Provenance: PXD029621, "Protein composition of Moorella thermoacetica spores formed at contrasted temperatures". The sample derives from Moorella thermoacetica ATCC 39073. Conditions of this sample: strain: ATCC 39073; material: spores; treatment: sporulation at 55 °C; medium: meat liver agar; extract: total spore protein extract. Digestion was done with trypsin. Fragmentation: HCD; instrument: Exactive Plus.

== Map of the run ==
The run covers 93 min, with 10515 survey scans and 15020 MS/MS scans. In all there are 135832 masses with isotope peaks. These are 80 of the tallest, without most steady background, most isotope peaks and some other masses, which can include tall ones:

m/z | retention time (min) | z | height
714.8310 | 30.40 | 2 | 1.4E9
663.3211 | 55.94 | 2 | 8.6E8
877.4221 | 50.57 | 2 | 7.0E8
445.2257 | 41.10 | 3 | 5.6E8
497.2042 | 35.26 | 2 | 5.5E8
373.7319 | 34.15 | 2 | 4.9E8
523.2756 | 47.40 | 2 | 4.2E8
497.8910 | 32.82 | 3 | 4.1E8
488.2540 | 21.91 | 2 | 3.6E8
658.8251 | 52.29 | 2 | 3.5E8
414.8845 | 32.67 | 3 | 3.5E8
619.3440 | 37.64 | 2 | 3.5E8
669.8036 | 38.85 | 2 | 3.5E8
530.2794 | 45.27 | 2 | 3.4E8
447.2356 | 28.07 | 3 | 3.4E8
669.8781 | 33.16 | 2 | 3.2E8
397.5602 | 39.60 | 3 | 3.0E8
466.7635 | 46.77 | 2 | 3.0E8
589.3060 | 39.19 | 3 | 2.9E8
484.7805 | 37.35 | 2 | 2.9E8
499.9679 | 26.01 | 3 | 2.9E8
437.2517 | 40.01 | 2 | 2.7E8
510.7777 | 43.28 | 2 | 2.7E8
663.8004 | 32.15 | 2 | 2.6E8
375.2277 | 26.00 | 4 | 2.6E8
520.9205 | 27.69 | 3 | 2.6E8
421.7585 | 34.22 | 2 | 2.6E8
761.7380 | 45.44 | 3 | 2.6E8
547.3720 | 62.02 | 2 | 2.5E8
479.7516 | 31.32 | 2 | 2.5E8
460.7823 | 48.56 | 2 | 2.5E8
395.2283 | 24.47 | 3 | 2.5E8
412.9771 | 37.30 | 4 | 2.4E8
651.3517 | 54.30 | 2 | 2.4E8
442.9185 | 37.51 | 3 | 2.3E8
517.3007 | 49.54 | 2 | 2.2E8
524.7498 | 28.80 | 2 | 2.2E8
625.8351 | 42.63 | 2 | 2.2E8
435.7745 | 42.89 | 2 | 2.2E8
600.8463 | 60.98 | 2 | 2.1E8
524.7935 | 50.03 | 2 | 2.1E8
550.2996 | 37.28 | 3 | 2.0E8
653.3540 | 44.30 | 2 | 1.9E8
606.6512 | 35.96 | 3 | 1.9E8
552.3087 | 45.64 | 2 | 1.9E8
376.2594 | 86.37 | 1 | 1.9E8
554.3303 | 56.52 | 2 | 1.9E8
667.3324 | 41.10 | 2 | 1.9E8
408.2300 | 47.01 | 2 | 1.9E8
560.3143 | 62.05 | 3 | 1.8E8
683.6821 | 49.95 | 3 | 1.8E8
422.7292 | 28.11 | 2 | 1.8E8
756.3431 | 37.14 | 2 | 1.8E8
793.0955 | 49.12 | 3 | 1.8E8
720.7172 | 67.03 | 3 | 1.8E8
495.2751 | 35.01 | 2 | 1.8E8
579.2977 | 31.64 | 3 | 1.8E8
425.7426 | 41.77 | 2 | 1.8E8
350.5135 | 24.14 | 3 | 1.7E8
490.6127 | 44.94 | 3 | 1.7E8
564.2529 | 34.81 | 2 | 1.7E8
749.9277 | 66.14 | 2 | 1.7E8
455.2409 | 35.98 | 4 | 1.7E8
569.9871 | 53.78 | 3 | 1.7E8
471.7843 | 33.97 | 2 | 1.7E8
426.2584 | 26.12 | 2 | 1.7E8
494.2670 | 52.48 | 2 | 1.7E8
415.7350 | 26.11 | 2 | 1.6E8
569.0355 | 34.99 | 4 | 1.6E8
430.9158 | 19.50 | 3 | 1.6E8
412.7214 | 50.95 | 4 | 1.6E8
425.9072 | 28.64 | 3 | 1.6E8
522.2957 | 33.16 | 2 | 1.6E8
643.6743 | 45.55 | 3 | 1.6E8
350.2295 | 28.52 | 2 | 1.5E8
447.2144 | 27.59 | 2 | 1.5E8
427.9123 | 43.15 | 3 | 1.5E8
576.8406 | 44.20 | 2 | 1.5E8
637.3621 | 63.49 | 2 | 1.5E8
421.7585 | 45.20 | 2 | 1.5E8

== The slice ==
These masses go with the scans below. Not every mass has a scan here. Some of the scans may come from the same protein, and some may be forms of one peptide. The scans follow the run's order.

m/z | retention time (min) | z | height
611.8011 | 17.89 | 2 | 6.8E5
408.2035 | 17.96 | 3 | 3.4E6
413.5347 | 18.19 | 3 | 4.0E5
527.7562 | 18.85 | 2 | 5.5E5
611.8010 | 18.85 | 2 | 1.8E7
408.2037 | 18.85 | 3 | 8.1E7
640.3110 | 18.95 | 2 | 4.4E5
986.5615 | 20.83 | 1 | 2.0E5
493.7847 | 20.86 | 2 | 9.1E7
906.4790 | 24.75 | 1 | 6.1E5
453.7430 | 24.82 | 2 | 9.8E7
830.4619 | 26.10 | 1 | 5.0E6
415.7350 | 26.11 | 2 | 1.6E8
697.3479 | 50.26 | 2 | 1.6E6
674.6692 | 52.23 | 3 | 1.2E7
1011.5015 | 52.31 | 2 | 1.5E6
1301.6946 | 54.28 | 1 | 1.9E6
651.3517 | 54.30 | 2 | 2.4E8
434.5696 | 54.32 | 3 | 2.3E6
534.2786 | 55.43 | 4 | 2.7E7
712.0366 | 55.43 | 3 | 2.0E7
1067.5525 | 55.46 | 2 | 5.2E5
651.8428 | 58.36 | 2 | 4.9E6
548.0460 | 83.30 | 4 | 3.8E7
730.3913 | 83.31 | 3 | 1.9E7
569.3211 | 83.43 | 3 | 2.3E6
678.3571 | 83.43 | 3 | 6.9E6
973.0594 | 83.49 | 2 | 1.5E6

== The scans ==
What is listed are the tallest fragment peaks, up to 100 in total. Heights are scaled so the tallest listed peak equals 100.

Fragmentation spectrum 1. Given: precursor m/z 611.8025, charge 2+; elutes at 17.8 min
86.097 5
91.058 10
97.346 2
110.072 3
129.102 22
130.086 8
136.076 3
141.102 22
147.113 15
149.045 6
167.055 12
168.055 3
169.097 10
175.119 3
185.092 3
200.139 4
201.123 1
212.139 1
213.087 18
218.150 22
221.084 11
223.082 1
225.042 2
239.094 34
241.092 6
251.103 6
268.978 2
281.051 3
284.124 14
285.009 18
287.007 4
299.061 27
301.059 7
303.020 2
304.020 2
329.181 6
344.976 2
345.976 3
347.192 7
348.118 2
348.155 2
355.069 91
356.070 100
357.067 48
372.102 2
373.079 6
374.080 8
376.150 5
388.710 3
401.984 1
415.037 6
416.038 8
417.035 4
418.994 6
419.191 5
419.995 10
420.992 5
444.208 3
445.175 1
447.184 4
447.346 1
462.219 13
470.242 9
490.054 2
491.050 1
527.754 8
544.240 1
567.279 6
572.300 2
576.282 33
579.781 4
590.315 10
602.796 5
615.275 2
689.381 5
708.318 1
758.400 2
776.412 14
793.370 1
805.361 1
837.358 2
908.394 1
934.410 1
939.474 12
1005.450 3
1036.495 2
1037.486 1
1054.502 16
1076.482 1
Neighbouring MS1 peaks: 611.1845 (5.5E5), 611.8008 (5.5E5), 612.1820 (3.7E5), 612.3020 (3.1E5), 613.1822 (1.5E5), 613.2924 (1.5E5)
Assigned peaks:
147.113,y1
218.150,y2
347.192,y3
462.219,y4
590.315,y5
689.381,y6
776.412,y7
388.710,y7^2
939.474,y8
470.242,y8^2
1054.502,y9
527.754,y9^2
576.282,y10^2
169.097,b2
284.124,b3
447.184,b4
1005.450,b9
1076.482,b10
129.102,y1-H2O
130.086,y1-NH3
200.139,y2-H2O
201.123,y2-NH3
329.181,y3-H2O
444.208,y4-H2O
572.300,y5-H2O
758.400,y7-H2O
1036.495,y9-H2O
1037.486,y9-NH3
567.279,y10-H2O^2
615.275,b6-H2O
141.102,a2
419.191,a4
602.796,precursor-H2O^2
376.150,int PDY
136.076,Imm-Y
Shortlist:
1. APDYSVKDEAK, confident

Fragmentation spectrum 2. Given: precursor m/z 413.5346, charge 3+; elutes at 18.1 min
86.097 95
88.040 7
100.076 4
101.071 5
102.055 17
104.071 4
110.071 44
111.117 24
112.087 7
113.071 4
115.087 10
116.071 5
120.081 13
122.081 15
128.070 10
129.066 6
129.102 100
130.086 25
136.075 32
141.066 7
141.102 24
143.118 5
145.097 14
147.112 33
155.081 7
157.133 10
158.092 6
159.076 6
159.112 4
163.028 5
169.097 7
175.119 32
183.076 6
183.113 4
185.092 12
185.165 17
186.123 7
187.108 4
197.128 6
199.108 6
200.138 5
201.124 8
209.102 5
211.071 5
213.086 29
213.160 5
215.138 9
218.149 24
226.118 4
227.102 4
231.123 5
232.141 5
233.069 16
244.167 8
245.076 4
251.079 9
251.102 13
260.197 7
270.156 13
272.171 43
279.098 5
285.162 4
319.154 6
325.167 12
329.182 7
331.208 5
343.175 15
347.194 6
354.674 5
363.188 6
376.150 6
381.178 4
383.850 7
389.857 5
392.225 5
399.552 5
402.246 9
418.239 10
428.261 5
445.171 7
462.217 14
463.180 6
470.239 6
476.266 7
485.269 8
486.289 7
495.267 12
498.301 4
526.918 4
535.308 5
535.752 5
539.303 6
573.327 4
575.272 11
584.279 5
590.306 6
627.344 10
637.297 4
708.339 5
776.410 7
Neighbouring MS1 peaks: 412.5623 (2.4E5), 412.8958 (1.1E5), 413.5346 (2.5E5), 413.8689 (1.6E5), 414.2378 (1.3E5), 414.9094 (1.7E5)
Relative to scan 1, this peptide measures about 15.99 Da heavier. The peaks in common include that scan's y1, y2, y3, y4, y5, y7 and y8^2. Moved by the same mass, divided by the ion's charge: that scan's b2 to 185.092, b4 to 463.180, y10^2 to 584.279.
Assigned peaks:
147.112,y1
218.149,y2
347.194,y3
462.217,y4
590.306,y5
776.410,y7
470.239,y8^2
584.279,y10^2
389.857,y10^3
185.092,b2
463.180,b4
129.102,y1-H2O
130.086,y1-NH3
200.138,y2-H2O
201.124,y2-NH3
329.182,y3-H2O
575.272,y10-H2O^2
445.171,b4-H2O
88.040,Imm-D
102.055,Imm-E
136.075,Imm-Y
Shortlist:
1. AP(+15.99)DYSVKDEAK, likely

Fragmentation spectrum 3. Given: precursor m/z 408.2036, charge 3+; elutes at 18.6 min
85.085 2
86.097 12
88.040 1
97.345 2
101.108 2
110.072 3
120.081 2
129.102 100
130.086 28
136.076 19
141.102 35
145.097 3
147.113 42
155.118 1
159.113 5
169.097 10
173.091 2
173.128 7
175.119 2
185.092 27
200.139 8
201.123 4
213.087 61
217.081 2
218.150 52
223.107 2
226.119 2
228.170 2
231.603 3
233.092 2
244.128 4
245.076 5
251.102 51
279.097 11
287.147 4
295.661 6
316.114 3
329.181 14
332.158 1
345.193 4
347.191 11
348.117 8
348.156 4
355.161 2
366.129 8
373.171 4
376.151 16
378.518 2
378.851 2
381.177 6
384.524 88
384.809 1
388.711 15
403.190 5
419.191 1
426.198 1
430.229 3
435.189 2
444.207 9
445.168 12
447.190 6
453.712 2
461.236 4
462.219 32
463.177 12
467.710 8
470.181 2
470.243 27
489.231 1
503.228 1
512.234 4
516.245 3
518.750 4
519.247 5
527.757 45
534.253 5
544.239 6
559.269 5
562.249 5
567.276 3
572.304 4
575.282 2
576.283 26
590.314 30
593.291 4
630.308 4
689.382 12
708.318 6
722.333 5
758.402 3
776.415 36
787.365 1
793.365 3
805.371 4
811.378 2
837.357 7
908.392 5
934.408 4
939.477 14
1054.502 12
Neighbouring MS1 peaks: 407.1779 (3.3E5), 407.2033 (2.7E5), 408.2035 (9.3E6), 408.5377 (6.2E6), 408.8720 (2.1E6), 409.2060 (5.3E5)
The same neutral mass as scan 1, at another charge. Recurring here: scan 1's y6, y7, y7^2, y8, y8^2, y9, y9^2 and y10^2.
Assigned peaks:
147.113,y1
218.150,y2
347.191,y3
462.219,y4
590.314,y5
295.661,y5^2
689.382,y6
345.193,y6^2
776.415,y7
388.711,y7^2
939.477,y8
470.243,y8^2
1054.502,y9
527.757,y9^2
576.283,y10^2
384.524,y10^3
169.097,b2
447.190,b4
503.228,b9^2
129.102,y1-H2O
130.086,y1-NH3
200.139,y2-H2O
201.123,y2-NH3
329.181,y3-H2O
444.207,y4-H2O
572.304,y5-H2O
287.147,y5-NH3^2
758.402,y7-H2O
461.236,y8-H2O^2
518.750,y9-H2O^2
519.247,y9-NH3^2
567.276,y10-H2O^2
141.102,a2
419.191,a4
185.092,int PD-CO
213.087,int PD
217.081,int DE-CO
223.107,int YS-CO
228.170,int VK
233.092,int YS-H2O
244.128,int KD
245.076,int DE
251.102,int YS
279.097,int DY
316.114,int DEA
348.117,int DYS-H2O
355.161,int KDE-H2O
366.129,int DYS
373.171,int KDE
376.151,int PDY
430.229,int SVKD
562.249,int PDYSV
88.040,Imm-D
101.108,Imm-K
136.076,Imm-Y
Shortlist:
1. APDYSVKDEAK, confident

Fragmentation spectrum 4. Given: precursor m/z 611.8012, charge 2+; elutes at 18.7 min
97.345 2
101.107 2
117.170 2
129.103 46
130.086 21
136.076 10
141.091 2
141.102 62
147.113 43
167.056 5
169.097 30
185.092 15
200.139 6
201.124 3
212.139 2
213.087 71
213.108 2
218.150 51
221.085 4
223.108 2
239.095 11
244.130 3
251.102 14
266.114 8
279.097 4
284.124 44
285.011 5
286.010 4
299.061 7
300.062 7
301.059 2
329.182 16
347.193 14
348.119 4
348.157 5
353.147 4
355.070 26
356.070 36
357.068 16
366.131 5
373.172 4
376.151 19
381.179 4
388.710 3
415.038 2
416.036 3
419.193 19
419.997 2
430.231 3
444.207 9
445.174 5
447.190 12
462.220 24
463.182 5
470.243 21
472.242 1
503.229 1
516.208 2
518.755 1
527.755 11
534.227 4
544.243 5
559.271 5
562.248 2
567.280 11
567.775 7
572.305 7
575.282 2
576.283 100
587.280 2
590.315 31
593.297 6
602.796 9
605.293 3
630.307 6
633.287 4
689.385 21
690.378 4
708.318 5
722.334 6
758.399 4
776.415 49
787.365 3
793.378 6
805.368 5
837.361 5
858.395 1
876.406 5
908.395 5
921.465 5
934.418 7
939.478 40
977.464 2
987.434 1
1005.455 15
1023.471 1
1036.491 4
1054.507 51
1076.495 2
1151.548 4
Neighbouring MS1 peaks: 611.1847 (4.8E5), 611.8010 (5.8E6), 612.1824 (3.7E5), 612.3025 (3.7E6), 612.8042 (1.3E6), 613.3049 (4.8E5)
Same neutral mass as scan 3, at another charge and at about the same time. The peaks in common include that scan's y6, y7, y7^2, y8, y8^2, y9, y9^2 and y10^2.
Assigned peaks:
147.113,y1
218.150,y2
347.193,y3
462.220,y4
590.315,y5
689.385,y6
776.415,y7
388.710,y7^2
939.478,y8
470.243,y8^2
1054.507,y9
527.755,y9^2
1151.548,y10
576.283,y10^2
169.097,b2
284.124,b3
447.190,b4
633.287,b6
876.406,b8
1005.455,b9
503.229,b9^2
1076.495,b10
129.103,y1-H2O
130.086,y1-NH3
200.139,y2-H2O
201.124,y2-NH3
329.182,y3-H2O
444.207,y4-H2O
572.305,y5-H2O
758.399,y7-H2O
921.465,y8-H2O
1036.491,y9-H2O
518.755,y9-H2O^2
567.280,y10-H2O^2
567.775,y10-NH3^2
266.114,b3-H2O
516.208,b5-H2O
858.395,b8-H2O
987.434,b9-H2O
141.102,a2
419.193,a4
605.293,a6
977.464,a9
602.796,precursor-H2O^2
185.092,int PD-CO
213.087,int PD
223.108,int YS-CO
244.130,int KD
251.102,int YS
279.097,int DY
348.119,int DYS-H2O
366.131,int DYS
373.172,int KDE
376.151,int PDY
430.231,int SVKD
463.182,int PDYS
472.242,int VKDE
562.248,int PDYSV
101.107,Imm-K
136.076,Imm-Y
Shortlist:
1. APDYSVKDEAK, confident

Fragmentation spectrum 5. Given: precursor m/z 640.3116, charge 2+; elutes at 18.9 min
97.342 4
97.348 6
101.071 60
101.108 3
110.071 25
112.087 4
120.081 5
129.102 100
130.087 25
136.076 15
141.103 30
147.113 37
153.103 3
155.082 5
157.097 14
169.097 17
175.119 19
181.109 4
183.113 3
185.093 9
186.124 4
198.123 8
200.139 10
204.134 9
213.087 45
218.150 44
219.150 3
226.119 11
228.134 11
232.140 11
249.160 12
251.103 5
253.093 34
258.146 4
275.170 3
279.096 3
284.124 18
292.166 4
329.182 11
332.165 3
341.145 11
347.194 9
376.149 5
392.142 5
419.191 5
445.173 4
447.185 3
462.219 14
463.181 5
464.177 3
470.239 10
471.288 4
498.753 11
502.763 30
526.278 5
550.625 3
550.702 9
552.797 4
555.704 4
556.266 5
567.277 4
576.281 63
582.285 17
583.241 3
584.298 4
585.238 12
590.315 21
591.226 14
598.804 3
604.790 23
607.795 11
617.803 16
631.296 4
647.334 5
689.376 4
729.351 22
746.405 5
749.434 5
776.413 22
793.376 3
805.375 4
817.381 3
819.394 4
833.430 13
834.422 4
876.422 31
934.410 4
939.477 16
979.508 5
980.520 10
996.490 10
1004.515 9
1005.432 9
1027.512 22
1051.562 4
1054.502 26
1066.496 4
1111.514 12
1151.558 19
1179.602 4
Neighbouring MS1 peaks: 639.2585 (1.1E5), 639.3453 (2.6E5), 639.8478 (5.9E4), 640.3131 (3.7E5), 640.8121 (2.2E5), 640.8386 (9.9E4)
Relative to scan 1, this peptide measures about 57.02 Da heavier. Shared peaks include that scan's b2, b3, b4, y1, y2, y3 and y4. Moved by the same mass, divided by the ion's charge: that scan's y5 to 647.334, y6 to 746.405, y7 to 833.430, y8 to 996.490, y8^2 to 498.753.
Assigned peaks:
147.113,y1
218.150,y2
347.194,y3
462.219,y4
647.334,y5
746.405,y6
833.430,y7
996.490,y8
498.753,y8^2
1111.514,y9
556.266,y9^2
604.790,y10^2
169.097,b2
284.124,b3
447.185,b4
129.102,y1-H2O
130.087,y1-NH3
200.139,y2-H2O
329.182,y3-H2O
141.103,a2
419.191,a4
631.296,precursor-H2O^2
376.149,int PDY
463.181,int PDYS
101.108,Imm-K
136.076,Imm-Y
Shortlist:
1. APDYSVK(+57.02)DEAK, possible
2. (+57.02)-APDYSVKDEAK, unlikely
Same sequence; the site is what is uncertain.

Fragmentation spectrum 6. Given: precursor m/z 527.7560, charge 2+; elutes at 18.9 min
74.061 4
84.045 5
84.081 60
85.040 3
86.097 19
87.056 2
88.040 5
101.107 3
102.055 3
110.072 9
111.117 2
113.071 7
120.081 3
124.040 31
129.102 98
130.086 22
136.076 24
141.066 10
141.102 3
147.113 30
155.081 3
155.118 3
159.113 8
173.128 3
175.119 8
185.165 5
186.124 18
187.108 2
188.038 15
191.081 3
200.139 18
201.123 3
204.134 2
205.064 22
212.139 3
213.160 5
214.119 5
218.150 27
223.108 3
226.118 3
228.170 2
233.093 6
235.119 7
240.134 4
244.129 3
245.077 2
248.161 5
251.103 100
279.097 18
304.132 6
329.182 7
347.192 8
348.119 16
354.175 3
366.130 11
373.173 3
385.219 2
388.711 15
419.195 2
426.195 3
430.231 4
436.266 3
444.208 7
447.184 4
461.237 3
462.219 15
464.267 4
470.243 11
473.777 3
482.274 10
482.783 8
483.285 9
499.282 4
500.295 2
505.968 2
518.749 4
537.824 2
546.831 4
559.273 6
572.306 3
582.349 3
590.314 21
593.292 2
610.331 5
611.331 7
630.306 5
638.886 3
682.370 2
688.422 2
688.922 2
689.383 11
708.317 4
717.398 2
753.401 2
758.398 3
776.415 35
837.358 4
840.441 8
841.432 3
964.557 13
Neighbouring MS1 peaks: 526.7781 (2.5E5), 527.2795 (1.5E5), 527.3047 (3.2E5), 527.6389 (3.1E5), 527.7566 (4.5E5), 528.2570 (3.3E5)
Against scan 4, this peptide measures about 168.09 Da lighter. The two peak together, so the shorter may have broken off the longer in the ion source. Recurring here: that scan's y2, y3, y4, y5, y6, y7, y7^2 and y8^2. Shifted by that mass: scan 4's b4 to 279.097 (b2 here), b8 to 708.317 (b6 here), b9 to 837.358 (b7 here).
Assigned peaks:
147.113,y1
218.150,y2
347.192,y3
462.219,y4
590.314,y5
689.383,y6
776.415,y7
388.711,y7^2
470.243,y8^2
279.097,b2
366.130,b3
593.292,b5
708.317,b6
837.358,b7
129.102,y1-H2O
130.086,y1-NH3
200.139,y2-H2O
201.123,y2-NH3
329.182,y3-H2O
444.208,y4-H2O
572.306,y5-H2O
758.398,y7-H2O
461.237,y8-H2O^2
348.119,b3-H2O
447.184,b4-H2O
88.040,a1
251.103,a2
518.749,precursor-H2O^2
159.113,int SV-CO
187.108,int SV
228.170,int VK
244.129,int KD
245.077,int DE
373.173,int KDE
430.231,int SVKD
84.045,Imm-E-H2O
84.081,Imm-K-NH3
101.107,Imm-K
102.055,Imm-E
136.076,Imm-Y
Shortlist:
1. DYSVKDEAK, confident

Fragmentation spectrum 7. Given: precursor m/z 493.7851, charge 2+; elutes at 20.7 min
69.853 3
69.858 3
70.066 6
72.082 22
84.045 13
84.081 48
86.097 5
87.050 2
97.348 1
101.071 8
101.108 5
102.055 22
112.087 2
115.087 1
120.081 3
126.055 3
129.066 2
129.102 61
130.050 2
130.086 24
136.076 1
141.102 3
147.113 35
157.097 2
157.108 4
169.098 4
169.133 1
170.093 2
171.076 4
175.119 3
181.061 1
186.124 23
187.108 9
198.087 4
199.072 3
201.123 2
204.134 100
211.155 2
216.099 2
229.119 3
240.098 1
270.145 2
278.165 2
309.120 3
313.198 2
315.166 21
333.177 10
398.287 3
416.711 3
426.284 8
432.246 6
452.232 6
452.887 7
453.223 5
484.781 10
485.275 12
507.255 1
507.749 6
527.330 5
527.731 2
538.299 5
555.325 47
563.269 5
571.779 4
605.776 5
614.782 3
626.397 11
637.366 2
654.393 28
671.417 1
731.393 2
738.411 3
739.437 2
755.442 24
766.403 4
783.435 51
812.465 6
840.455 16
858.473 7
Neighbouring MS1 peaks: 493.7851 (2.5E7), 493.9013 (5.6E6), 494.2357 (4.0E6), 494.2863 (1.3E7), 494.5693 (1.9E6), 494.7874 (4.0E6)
Assigned peaks:
147.113,y1
204.134,y2
333.177,y3
432.246,y4
731.393,y7
313.198,b3
426.284,b4
555.325,b5
278.165,b5^2
654.393,b6
783.435,b7
840.455,b8
129.102,y1-H2O
130.086,y1-NH3
186.124,y2-H2O
187.108,y2-NH3
315.166,y3-H2O
538.299,b5-NH3
637.366,b6-NH3
766.403,b7-NH3
398.287,a4
527.330,a5
626.397,a6
755.442,a7
812.465,a8
484.781,precursor-H2O^2
485.275,precursor-NH3^2
157.097,int VG
201.123,int EV-CO
229.119,int EV
72.082,Imm-V
84.045,Imm-E-H2O
84.081,Imm-K-NH3
86.097,Imm-L/I
101.108,Imm-K
102.055,Imm-E
112.087,Imm-R-NH3
Shortlist:
1. RVGIEVEGK, confident

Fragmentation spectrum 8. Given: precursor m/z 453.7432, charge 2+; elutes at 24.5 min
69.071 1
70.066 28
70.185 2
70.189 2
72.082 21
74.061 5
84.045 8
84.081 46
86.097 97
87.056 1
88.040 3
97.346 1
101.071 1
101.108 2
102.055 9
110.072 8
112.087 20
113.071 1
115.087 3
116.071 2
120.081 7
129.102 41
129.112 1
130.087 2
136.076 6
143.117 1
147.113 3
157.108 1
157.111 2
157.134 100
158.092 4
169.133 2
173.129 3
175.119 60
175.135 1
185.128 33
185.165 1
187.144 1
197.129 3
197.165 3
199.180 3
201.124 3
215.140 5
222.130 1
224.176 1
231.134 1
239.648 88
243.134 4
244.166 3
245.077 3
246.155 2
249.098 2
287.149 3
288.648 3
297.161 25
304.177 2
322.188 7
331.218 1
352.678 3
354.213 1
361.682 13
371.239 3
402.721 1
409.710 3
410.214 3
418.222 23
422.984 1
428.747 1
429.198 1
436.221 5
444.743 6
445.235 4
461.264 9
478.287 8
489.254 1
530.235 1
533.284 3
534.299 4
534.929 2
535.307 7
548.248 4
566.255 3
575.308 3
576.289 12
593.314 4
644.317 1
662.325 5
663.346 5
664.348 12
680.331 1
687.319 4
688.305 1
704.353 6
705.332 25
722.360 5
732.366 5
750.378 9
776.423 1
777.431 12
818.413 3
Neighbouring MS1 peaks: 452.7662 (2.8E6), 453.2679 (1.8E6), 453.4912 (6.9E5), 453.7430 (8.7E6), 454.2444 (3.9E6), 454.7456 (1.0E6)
Assigned peaks:
175.119,y1
331.218,y2
478.287,y3
593.314,y4
297.161,y4^2
722.360,y5
361.682,y5^2
418.222,y6^2
185.128,b2
429.198,b4
732.366,b6
157.108,y1-H2O
158.092,y1-NH3
461.264,y3-NH3
575.308,y4-H2O
576.289,y4-NH3
288.648,y4-NH3^2
704.353,y5-H2O
705.332,y5-NH3
352.678,y5-H2O^2
818.413,y6-NH3
409.710,y6-NH3^2
157.134,a2
444.743,precursor-H2O^2
445.235,precursor-NH3^2
215.140,int LE-CO
243.134,int LE
245.077,int ED
304.177,int FR
548.248,int EDFR
84.045,Imm-E-H2O
86.097,Imm-L/I
88.040,Imm-D
102.055,Imm-E
112.087,Imm-R-NH3
120.081,Imm-F
129.112,Imm-R
410.214,y6-NH3^2+i
Shortlist:
1. ALEDFRR, confident

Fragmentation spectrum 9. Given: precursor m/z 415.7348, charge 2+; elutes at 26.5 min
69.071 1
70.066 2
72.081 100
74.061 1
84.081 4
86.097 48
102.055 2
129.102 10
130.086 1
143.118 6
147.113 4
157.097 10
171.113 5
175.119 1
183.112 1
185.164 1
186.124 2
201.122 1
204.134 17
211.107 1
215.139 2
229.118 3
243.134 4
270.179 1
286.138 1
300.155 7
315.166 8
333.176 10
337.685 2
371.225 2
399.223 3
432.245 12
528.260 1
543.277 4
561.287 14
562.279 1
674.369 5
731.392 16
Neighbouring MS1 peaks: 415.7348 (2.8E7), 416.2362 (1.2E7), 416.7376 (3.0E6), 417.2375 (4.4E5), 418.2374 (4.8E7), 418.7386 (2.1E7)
Compared with scan 7, the neutral mass is about 156.10 Da lighter. Recurring here: scan 7's y1, y2, y3, y4 and y7. Moved by the same mass: scan 7's b3 to 157.097 (b2 here), b4 to 270.179 (b3 here), b5 to 399.223 (b4 here).
Assigned peaks:
147.113,y1
204.134,y2
333.176,y3
432.245,y4
561.287,y5
674.369,y6
337.685,y6^2
731.392,y7
157.097,b2
270.179,b3
399.223,b4
130.086,y1-NH3
186.124,y2-H2O
315.166,y3-H2O
543.277,y5-H2O
129.102,a2
143.118,int GI-CO
171.113,int GI
201.122,int EV-CO
211.107,int EV-H2O
215.139,int IE-CO
229.118,int EV
243.134,int IE
286.138,int VEG
300.155,int GIE
72.081,Imm-V
84.081,Imm-K-NH3
86.097,Imm-L/I
102.055,Imm-E
Shortlist:
1. VGIEVEGK, confident

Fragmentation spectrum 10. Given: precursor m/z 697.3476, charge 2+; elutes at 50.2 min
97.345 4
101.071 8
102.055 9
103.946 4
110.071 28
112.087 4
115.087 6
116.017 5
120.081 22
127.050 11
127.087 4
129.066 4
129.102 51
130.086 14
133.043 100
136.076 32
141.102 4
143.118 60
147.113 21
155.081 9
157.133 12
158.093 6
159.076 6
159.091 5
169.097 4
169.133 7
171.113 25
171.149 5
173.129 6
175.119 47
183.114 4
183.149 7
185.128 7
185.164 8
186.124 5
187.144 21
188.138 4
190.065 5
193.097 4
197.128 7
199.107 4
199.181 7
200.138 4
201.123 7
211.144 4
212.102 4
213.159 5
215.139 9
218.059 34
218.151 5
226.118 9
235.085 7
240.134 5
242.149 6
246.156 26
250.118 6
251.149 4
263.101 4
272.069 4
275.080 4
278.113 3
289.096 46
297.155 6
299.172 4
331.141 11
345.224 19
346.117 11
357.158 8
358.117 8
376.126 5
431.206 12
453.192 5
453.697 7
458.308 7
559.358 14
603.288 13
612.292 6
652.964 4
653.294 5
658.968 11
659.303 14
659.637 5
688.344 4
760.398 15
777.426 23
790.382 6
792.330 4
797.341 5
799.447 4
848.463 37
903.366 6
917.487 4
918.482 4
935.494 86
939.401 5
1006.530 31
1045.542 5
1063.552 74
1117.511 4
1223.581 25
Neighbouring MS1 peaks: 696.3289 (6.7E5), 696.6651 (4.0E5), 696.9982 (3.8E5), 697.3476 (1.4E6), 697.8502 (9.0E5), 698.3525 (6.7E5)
Assigned peaks:
175.119,y1
246.156,y2
345.224,y3
458.308,y4
559.358,y5
777.426,y6
848.463,y7
935.494,y8
1006.530,y9
1063.552,y10
1223.581,y11
612.292,y11^2
171.113,b2
331.141,b3
158.093,y1-NH3
760.398,y6-NH3
917.487,y8-H2O
1045.542,y10-H2O
603.288,y11-H2O^2
143.118,a2
688.344,precursor-H2O^2
101.071,int GA-CO
129.066,int GA
159.076,int AS
185.164,int IV-CO
187.144,int TI-CO
190.065,int C(+57.02)G-CO
197.128,int TI-H2O
213.159,int IV
215.139,int TI
218.059,int C(+57.02)G
289.096,int C(+57.02)GA
376.126,int C(+57.02)GAS
112.087,Imm-R-NH3
133.043,Imm-C(cam)
159.091,Imm-W
Shortlist:
1. GIC(+57.02)GASAW(+31.99)TIVAR, probable

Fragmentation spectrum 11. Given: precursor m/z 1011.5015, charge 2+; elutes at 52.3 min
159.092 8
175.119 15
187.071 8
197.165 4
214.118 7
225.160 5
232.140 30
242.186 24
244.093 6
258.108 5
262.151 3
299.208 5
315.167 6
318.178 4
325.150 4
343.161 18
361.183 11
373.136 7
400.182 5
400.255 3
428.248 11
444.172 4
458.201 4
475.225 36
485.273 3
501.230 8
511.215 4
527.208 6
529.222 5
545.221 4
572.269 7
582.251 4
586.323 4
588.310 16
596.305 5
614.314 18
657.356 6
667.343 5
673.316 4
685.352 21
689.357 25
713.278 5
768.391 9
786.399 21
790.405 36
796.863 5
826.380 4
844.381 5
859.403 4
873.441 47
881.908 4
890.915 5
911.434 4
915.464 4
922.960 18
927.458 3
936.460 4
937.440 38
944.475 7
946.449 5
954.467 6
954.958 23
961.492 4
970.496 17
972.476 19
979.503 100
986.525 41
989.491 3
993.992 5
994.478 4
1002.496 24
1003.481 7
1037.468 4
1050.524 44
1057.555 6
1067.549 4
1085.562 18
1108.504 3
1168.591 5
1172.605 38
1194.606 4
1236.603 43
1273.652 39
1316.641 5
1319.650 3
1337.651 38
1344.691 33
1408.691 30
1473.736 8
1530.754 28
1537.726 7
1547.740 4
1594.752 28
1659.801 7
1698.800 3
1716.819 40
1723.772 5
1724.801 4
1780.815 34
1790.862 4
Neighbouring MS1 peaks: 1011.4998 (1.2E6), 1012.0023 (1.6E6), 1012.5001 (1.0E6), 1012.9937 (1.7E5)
Assigned peaks:
175.119,y1
232.140,y2
361.183,y3
475.225,y4
588.310,y5
689.357,y6
790.405,y7
937.440,y8
1050.524,y9
1236.603,y10
1337.651,y11
1408.691,y12
1537.726,y13
1594.752,y14
1780.815,y16
890.915,y16^2
954.958,y17^2
242.186,b2
299.208,b3
428.248,b4
485.273,b5
614.314,b6
685.352,b7
786.399,b8
972.476,b9
1085.562,b10
1790.862,b16
458.201,y4-NH3
873.441,y8-CH4SO
986.525,y9-CH4SO
1172.605,y10-CH4SO
1273.652,y11-CH4SO
1319.650,y11-H2O
1344.691,y12-CH4SO
1473.736,y13-CH4SO
1659.801,y15-CH4SO
1716.819,y16-CH4SO
881.908,y16-H2O^2
922.960,y17-CH4SO^2
946.449,y17-NH3^2
225.160,b2-NH3
596.305,b6-H2O
667.343,b7-H2O
768.391,b8-H2O
954.467,b9-H2O
1067.549,b10-H2O
1168.591,b11-CH4SO
1530.754,b14-NH3
400.255,a4
586.323,a6
657.356,a7
979.503,precursor-CH4SO^2
1002.496,precursor-H2O^2
187.071,int GE
244.093,int NE
258.108,int GEA
315.167,int KGE
373.136,int GEGE
159.092,Imm-W
Shortlist:
1. LKGEGEATWLM(+15.99)TTINEGR, confident
Looks chimeric with: IAWEEAEHAAHFAELNGK (2+, m/z 1011.99): y3 318.178, y8 915.464, b9 1037.468, b10 1108.504, y11 1194.606

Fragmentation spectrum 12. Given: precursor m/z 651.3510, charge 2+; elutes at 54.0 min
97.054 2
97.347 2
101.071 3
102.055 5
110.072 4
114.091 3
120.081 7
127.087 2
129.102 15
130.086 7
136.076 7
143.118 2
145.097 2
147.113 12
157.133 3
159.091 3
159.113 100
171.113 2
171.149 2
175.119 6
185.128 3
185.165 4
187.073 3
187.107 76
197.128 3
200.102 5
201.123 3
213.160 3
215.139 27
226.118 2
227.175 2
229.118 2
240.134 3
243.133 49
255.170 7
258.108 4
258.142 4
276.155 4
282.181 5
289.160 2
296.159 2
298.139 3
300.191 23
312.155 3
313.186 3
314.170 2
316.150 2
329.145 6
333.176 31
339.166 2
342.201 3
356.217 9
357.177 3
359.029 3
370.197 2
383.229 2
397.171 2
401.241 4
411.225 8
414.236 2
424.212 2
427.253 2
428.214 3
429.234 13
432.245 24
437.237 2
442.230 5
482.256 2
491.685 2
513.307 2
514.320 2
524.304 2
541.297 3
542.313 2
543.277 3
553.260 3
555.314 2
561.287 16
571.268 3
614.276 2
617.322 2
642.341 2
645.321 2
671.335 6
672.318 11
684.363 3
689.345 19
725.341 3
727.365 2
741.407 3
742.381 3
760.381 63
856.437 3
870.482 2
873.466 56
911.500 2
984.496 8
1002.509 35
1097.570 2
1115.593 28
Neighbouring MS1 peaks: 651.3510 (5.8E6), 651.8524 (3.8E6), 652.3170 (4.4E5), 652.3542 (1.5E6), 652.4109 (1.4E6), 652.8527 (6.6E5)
Assigned peaks:
147.113,y1
276.155,y2
333.176,y3
432.245,y4
561.287,y5
689.345,y6
760.381,y7
873.466,y8
437.237,y8^2
1002.509,y9
1115.593,y10
187.107,b2
300.191,b3
429.234,b4
542.313,b5
741.407,b7
129.102,y1-H2O
130.086,y1-NH3
258.142,y2-H2O
316.150,y3-NH3
414.236,y4-H2O
543.277,y5-H2O
671.335,y6-H2O
672.318,y6-NH3
856.437,y8-NH3
984.496,y9-H2O
282.181,b3-H2O
411.225,b4-H2O
524.304,b5-H2O
159.113,a2
401.241,a4
514.320,a5
642.341,precursor-H2O^2
157.133,int LA-CO
185.128,int LA
185.165,int VL-CO
200.102,int AQ
201.123,int EV-CO
213.160,int VL
215.139,int LE-CO
229.118,int EV
243.133,int LE
258.108,int QE
296.159,int ELA-H2O
313.186,int LAQ
314.170,int ELA
329.145,int AQE
339.166,int QEV-H2O
342.201,int VLE
356.217,int LEL
357.177,int QEV
427.253,int LELA
428.214,int AQEV
442.230,int ELAQ
101.071,Imm-Q
102.055,Imm-E
Shortlist:
1. SVLELAQEVGEK, confident

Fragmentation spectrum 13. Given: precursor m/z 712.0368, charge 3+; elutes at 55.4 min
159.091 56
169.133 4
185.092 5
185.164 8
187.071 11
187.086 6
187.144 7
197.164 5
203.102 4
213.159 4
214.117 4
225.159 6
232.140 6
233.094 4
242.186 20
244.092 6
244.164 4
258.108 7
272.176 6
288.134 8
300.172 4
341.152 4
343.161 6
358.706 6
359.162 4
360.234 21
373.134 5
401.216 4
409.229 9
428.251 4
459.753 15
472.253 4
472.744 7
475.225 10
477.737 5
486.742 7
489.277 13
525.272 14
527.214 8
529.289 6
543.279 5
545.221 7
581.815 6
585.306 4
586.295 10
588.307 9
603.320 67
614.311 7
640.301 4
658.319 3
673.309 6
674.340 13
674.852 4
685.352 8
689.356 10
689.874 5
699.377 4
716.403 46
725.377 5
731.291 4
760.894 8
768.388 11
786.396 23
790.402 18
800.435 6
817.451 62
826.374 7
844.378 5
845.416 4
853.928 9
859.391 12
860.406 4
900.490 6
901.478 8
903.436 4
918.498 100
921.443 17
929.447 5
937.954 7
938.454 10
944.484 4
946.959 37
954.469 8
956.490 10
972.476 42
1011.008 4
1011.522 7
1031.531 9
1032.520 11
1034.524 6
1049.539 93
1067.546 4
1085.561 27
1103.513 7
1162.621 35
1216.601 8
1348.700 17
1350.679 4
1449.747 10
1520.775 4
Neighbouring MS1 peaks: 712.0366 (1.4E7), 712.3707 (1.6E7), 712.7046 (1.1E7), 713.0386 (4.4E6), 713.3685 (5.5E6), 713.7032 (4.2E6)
Compared with scan 11, this peptide measures about 112.10 Da heavier. The peaks in common include that scan's b2, b4, b6, b7, b8, b9 and b10. Shifted by that mass: scan 11's y8 to 1049.539 (y9 here), y9 to 1162.621 (y10 here), y10 to 1348.700 (y11 here), y11 to 1449.747 (y12 here), y12 to 1520.775 (y13 here).
Assigned peaks:
360.234,y3
489.277,y4
603.320,y5
716.403,y6
358.706,y6^2
817.451,y7
409.229,y7^2
918.498,y8
459.753,y8^2
1049.539,y9
525.272,y9^2
1162.621,y10
581.815,y10^2
1348.700,y11
674.852,y11^2
1449.747,y12
725.377,y12^2
1520.775,y13
760.894,y13^2
853.928,y15^2
946.959,y17^2
1011.008,y18^2
674.340,y18^3
242.186,b2
428.251,b4
614.311,b6
685.352,b7
786.396,b8
972.476,b9
486.742,b9^2
1085.561,b10
543.279,b10^2
1216.601,b11
472.253,y4-NH3
585.306,y5-H2O
586.295,y5-NH3
699.377,y6-NH3
900.490,y8-H2O
901.478,y8-NH3
1031.531,y9-H2O
1032.520,y9-NH3
845.416,y15-NH3^2
937.954,y17-H2O^2
938.454,y17-NH3^2
225.159,b2-NH3
768.388,b8-H2O
954.469,b9-H2O
477.737,b9-H2O^2
1067.546,b10-H2O
944.484,a9
185.092,int TT-H2O
187.071,int GE
203.102,int TT
233.094,int MT
244.092,int NE
258.108,int GEA
272.176,int WL-CO
288.134,int TW
300.172,int WL
373.134,int GEGE
401.216,int TWL
159.091,Imm-W
Shortlist:
1. LKGEGEATWLMTTINEGRK, confident

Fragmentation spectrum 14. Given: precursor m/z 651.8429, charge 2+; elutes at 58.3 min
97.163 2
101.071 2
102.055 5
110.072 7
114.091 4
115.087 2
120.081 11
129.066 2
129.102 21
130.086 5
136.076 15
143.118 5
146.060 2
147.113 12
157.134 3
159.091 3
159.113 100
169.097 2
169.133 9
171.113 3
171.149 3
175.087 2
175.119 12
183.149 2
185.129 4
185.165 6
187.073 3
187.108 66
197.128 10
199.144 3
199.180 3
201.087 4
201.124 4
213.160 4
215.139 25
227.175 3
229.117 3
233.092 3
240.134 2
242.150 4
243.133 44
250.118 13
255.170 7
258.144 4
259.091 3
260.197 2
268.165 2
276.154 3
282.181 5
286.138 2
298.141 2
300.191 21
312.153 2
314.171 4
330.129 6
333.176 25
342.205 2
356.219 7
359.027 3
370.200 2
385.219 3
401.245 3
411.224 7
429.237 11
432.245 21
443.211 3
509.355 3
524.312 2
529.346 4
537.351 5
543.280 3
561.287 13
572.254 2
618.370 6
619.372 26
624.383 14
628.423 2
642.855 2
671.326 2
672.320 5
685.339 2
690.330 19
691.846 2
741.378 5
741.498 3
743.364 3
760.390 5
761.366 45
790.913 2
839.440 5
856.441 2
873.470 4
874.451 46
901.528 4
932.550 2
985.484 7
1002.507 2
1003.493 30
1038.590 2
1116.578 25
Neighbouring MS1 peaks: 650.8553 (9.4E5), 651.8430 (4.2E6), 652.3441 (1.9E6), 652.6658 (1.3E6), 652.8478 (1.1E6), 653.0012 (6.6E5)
Relative to scan 12, the neutral mass is about 0.98 Da heavier. Recurring here: that scan's b2, b3, b4, y1, y2, y3, y4 and y5. Shifted by that mass: scan 12's y6 to 690.330, y7 to 761.366, y8 to 874.451, y9 to 1003.493, y10 to 1116.578.
Assigned peaks:
147.113,y1
276.154,y2
333.176,y3
432.245,y4
561.287,y5
690.330,y6
761.366,y7
874.451,y8
1003.493,y9
1116.578,y10
187.108,b2
300.191,b3
429.237,b4
129.102,y1-H2O
130.086,y1-NH3
258.144,y2-H2O
543.280,y5-H2O
672.320,y6-H2O
856.441,y8-H2O
985.484,y9-H2O
169.097,b2-H2O
282.181,b3-H2O
411.224,b4-H2O
524.312,b5-H2O
159.113,a2
157.134,int LA-CO
185.129,int LA
185.165,int VL-CO
187.073,int GE
201.087,int AQ(+0.98)
201.124,int EV-CO
213.160,int VL
215.139,int LE-CO
229.117,int EV
243.133,int LE
259.091,int Q(+0.98)E
286.138,int EVG
314.171,int ELA
330.129,int AQ(+0.98)E
342.205,int VLE
356.219,int LEL
443.211,int ELAQ(+0.98)
102.055,Imm-E
Shortlist:
1. SVLELAQ(+0.98)EVGEK, confident

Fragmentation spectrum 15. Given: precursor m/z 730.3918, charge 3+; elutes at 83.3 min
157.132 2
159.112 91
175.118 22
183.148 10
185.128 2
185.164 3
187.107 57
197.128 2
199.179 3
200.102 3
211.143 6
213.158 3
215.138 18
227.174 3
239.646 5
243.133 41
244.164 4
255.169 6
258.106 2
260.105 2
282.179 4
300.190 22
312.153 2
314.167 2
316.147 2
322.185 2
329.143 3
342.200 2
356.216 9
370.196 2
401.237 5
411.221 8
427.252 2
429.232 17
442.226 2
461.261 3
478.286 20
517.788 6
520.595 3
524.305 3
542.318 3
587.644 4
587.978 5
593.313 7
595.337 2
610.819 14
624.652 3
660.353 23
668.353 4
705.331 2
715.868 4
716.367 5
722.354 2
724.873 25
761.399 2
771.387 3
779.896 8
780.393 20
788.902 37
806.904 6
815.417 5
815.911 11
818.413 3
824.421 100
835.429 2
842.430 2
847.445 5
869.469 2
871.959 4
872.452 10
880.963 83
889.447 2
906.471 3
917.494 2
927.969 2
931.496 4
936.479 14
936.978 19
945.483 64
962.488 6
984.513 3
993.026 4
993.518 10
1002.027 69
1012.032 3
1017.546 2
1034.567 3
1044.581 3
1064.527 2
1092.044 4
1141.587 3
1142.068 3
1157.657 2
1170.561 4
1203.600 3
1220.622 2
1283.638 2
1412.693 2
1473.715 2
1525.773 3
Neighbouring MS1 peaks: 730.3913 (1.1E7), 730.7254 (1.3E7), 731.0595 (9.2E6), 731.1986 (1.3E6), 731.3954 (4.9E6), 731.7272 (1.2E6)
Compared with scan 12, this peptide measures about 887.47 Da heavier. The peaks in common include that scan's b2, b3, b4 and b5. Shifted by that mass, divided by the ion's charge: that scan's y1 to 1034.567 (y8 here), y3 to 1220.622 (y10 here), y8^2 to 880.963 (y15^2 here).
Assigned peaks:
175.118,y1
478.286,y3
239.646,y3^2
593.313,y4
722.354,y5
835.429,y6
906.471,y7
1034.567,y8
517.788,y8^2
1220.622,y10
610.819,y10^2
660.353,y11^2
724.873,y12^2
788.902,y13^2
824.421,y14^2
880.963,y15^2
945.483,y16^2
1002.027,y17^2
668.353,y17^3
187.107,b2
300.190,b3
429.232,b4
542.318,b5
461.261,y3-NH3
705.331,y5-NH3
818.413,y6-NH3
889.447,y7-NH3
1017.546,y8-NH3
1203.600,y10-NH3
715.868,y12-H2O^2
716.367,y12-NH3^2
779.896,y13-H2O^2
780.393,y13-NH3^2
815.417,y14-H2O^2
815.911,y14-NH3^2
871.959,y15-H2O^2
872.452,y15-NH3^2
936.479,y16-H2O^2
936.978,y16-NH3^2
993.026,y17-H2O^2
993.518,y17-NH3^2
282.179,b3-H2O
411.221,b4-H2O
524.305,b5-H2O
595.337,b6-H2O
159.112,a2
401.237,a4
157.132,int LA-CO
185.128,int LA
185.164,int VL-CO
200.102,int AQ
213.158,int VL
215.138,int LE-CO
243.133,int LE
258.106,int QE
314.167,int ELA
329.143,int AQE
342.200,int VLE
356.216,int LEL
427.252,int LELA
442.226,int ELAQ
Shortlist:
1. SVLELAQEVGEKALEDFRR, confident

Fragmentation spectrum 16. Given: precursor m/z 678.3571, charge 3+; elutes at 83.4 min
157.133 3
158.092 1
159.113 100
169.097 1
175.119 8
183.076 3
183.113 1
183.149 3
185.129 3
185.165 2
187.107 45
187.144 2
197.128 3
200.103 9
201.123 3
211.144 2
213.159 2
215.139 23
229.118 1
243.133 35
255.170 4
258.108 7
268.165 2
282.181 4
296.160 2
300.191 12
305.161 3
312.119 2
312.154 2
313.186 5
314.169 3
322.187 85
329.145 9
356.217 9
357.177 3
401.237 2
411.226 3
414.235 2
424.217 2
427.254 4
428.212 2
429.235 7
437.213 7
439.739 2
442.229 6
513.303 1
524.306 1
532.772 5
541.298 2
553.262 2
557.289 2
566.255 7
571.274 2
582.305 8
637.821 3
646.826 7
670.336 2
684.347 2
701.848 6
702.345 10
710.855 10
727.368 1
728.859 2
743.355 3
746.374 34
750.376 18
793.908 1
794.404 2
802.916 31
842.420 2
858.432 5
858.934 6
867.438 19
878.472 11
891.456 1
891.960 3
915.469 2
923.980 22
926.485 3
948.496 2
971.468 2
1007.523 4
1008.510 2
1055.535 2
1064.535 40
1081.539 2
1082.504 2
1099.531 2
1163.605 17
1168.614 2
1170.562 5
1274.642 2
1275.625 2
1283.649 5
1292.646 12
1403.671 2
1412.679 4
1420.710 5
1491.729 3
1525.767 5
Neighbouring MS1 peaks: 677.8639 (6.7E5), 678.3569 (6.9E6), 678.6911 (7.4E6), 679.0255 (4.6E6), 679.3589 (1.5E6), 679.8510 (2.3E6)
Compared with scan 15, the neutral mass is about 156.10 Da lighter. Shared peaks include that scan's b2, b3, b4 and y1. Shifted by that mass: scan 15's y3 to 322.187 (y2 here), y4 to 437.213 (y3 here), y5 to 566.255 (y4 here), y7 to 750.376 (y6 here), y8 to 878.472 (y7 here).
Assigned peaks:
175.119,y1
322.187,y2
437.213,y3
566.255,y4
750.376,y6
878.472,y7
439.739,y7^2
1007.523,y8
1064.535,y9
532.772,y9^2
1163.605,y10
582.305,y10^2
1292.646,y11
646.826,y11^2
1420.710,y12
710.855,y12^2
1491.729,y13
746.374,y13^2
802.916,y14^2
867.438,y15^2
923.980,y16^2
187.107,b2
300.191,b3
429.235,b4
158.092,y1-NH3
305.161,y2-NH3
1274.642,y11-H2O
1275.625,y11-NH3
637.821,y11-H2O^2
1403.671,y12-NH3
701.848,y12-H2O^2
702.345,y12-NH3^2
793.908,y14-H2O^2
794.404,y14-NH3^2
858.432,y15-H2O^2
915.469,y16-NH3^2
169.097,b2-H2O
282.181,b3-H2O
411.226,b4-H2O
524.306,b5-H2O
159.113,a2
401.237,a4
157.133,int LA-CO
185.129,int LA
185.165,int VL-CO
200.103,int AQ
201.123,int EV-CO
213.159,int VL
215.139,int LE-CO
229.118,int EV
243.133,int LE
258.108,int QE
296.160,int ELA-H2O
313.186,int LAQ
314.169,int ELA
329.145,int AQE
356.217,int LEL
357.177,int QEV
414.235,int VGEK
427.254,int LELA
428.212,int AQEV
442.229,int ELAQ
858.934,y15-H2O^2+i
Shortlist:
1. SVLELAQEVGEKALEDFR, confident

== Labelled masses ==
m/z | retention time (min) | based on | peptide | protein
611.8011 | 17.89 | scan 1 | APDYSVKDEAK | Carbon monoxide dehydrogenase/acetyl-CoA synthase subunit beta (P27989)
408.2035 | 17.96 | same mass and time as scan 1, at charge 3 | APDYSVKDEAK | Carbon monoxide dehydrogenase/acetyl-CoA synthase subunit beta (P27989)
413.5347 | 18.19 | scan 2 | AP(+15.99)DYSVKDEAK (uncertain) | Carbon monoxide dehydrogenase/acetyl-CoA synthase subunit beta (P27989), if the peptide is right
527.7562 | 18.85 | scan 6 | DYSVKDEAK | Carbon monoxide dehydrogenase/acetyl-CoA synthase subunit beta (P27989)
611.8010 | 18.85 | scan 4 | APDYSVKDEAK | Carbon monoxide dehydrogenase/acetyl-CoA synthase subunit beta (P27989)
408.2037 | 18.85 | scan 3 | APDYSVKDEAK | Carbon monoxide dehydrogenase/acetyl-CoA synthase subunit beta (P27989)
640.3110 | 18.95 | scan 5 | APDYSVK(+57.02)DEAK (uncertain) | Carbon monoxide dehydrogenase/acetyl-CoA synthase subunit beta (P27989), if the peptide is right
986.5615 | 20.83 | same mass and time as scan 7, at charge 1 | RVGIEVEGK | Carbon monoxide dehydrogenase/acetyl-CoA synthase subunit beta (P27989)
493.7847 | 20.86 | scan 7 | RVGIEVEGK | Carbon monoxide dehydrogenase/acetyl-CoA synthase subunit beta (P27989)
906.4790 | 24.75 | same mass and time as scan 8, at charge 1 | ALEDFRR | Carbon monoxide dehydrogenase/acetyl-CoA synthase subunit beta (P27989)
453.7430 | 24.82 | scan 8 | ALEDFRR | Carbon monoxide dehydrogenase/acetyl-CoA synthase subunit beta (P27989)
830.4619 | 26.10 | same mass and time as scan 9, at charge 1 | VGIEVEGK | Carbon monoxide dehydrogenase/acetyl-CoA synthase subunit beta (P27989)
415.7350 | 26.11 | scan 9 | VGIEVEGK | Carbon monoxide dehydrogenase/acetyl-CoA synthase subunit beta (P27989)
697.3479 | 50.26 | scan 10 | GIC(+57.02)GASAW(+31.99)TIVAR | Carbon monoxide dehydrogenase/acetyl-CoA synthase subunit beta (P27989)
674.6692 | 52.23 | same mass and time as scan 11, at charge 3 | LKGEGEATWLM(+15.99)TTINEGR | Carbon monoxide dehydrogenase/acetyl-CoA synthase subunit beta (P27989)
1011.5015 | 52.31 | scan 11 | LKGEGEATWLM(+15.99)TTINEGR | Carbon monoxide dehydrogenase/acetyl-CoA synthase subunit beta (P27989)
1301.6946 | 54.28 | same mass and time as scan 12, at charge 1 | SVLELAQEVGEK | Carbon monoxide dehydrogenase/acetyl-CoA synthase subunit beta (P27989)
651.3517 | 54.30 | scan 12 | SVLELAQEVGEK | Carbon monoxide dehydrogenase/acetyl-CoA synthase subunit beta (P27989)
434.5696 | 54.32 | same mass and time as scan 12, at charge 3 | SVLELAQEVGEK | Carbon monoxide dehydrogenase/acetyl-CoA synthase subunit beta (P27989)
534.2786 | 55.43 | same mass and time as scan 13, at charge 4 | LKGEGEATWLMTTINEGRK | Carbon monoxide dehydrogenase/acetyl-CoA synthase subunit beta (P27989)
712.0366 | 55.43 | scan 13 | LKGEGEATWLMTTINEGRK | Carbon monoxide dehydrogenase/acetyl-CoA synthase subunit beta (P27989)
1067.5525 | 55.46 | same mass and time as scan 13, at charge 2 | LKGEGEATWLMTTINEGRK | Carbon monoxide dehydrogenase/acetyl-CoA synthase subunit beta (P27989)
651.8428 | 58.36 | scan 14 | SVLELAQ(+0.98)EVGEK | Carbon monoxide dehydrogenase/acetyl-CoA synthase subunit beta (P27989)
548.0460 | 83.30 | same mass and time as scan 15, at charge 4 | SVLELAQEVGEKALEDFRR | Carbon monoxide dehydrogenase/acetyl-CoA synthase subunit beta (P27989)
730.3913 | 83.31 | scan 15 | SVLELAQEVGEKALEDFRR | Carbon monoxide dehydrogenase/acetyl-CoA synthase subunit beta (P27989)
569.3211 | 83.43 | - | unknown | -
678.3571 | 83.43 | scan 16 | SVLELAQEVGEKALEDFR | Carbon monoxide dehydrogenase/acetyl-CoA synthase subunit beta (P27989)
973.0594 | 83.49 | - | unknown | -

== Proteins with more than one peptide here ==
- Scans 1, 3, 4, 6, 7, 8, 9, 10, 11, 12, 13, 14, 15 and 16: 11 peptides of Carbon monoxide dehydrogenase/acetyl-CoA synthase subunit beta (P27989). These scans cover residues 88-100, 132-142 and 149-195 of its 674 residues. Scans 2 and 5 may belong here too.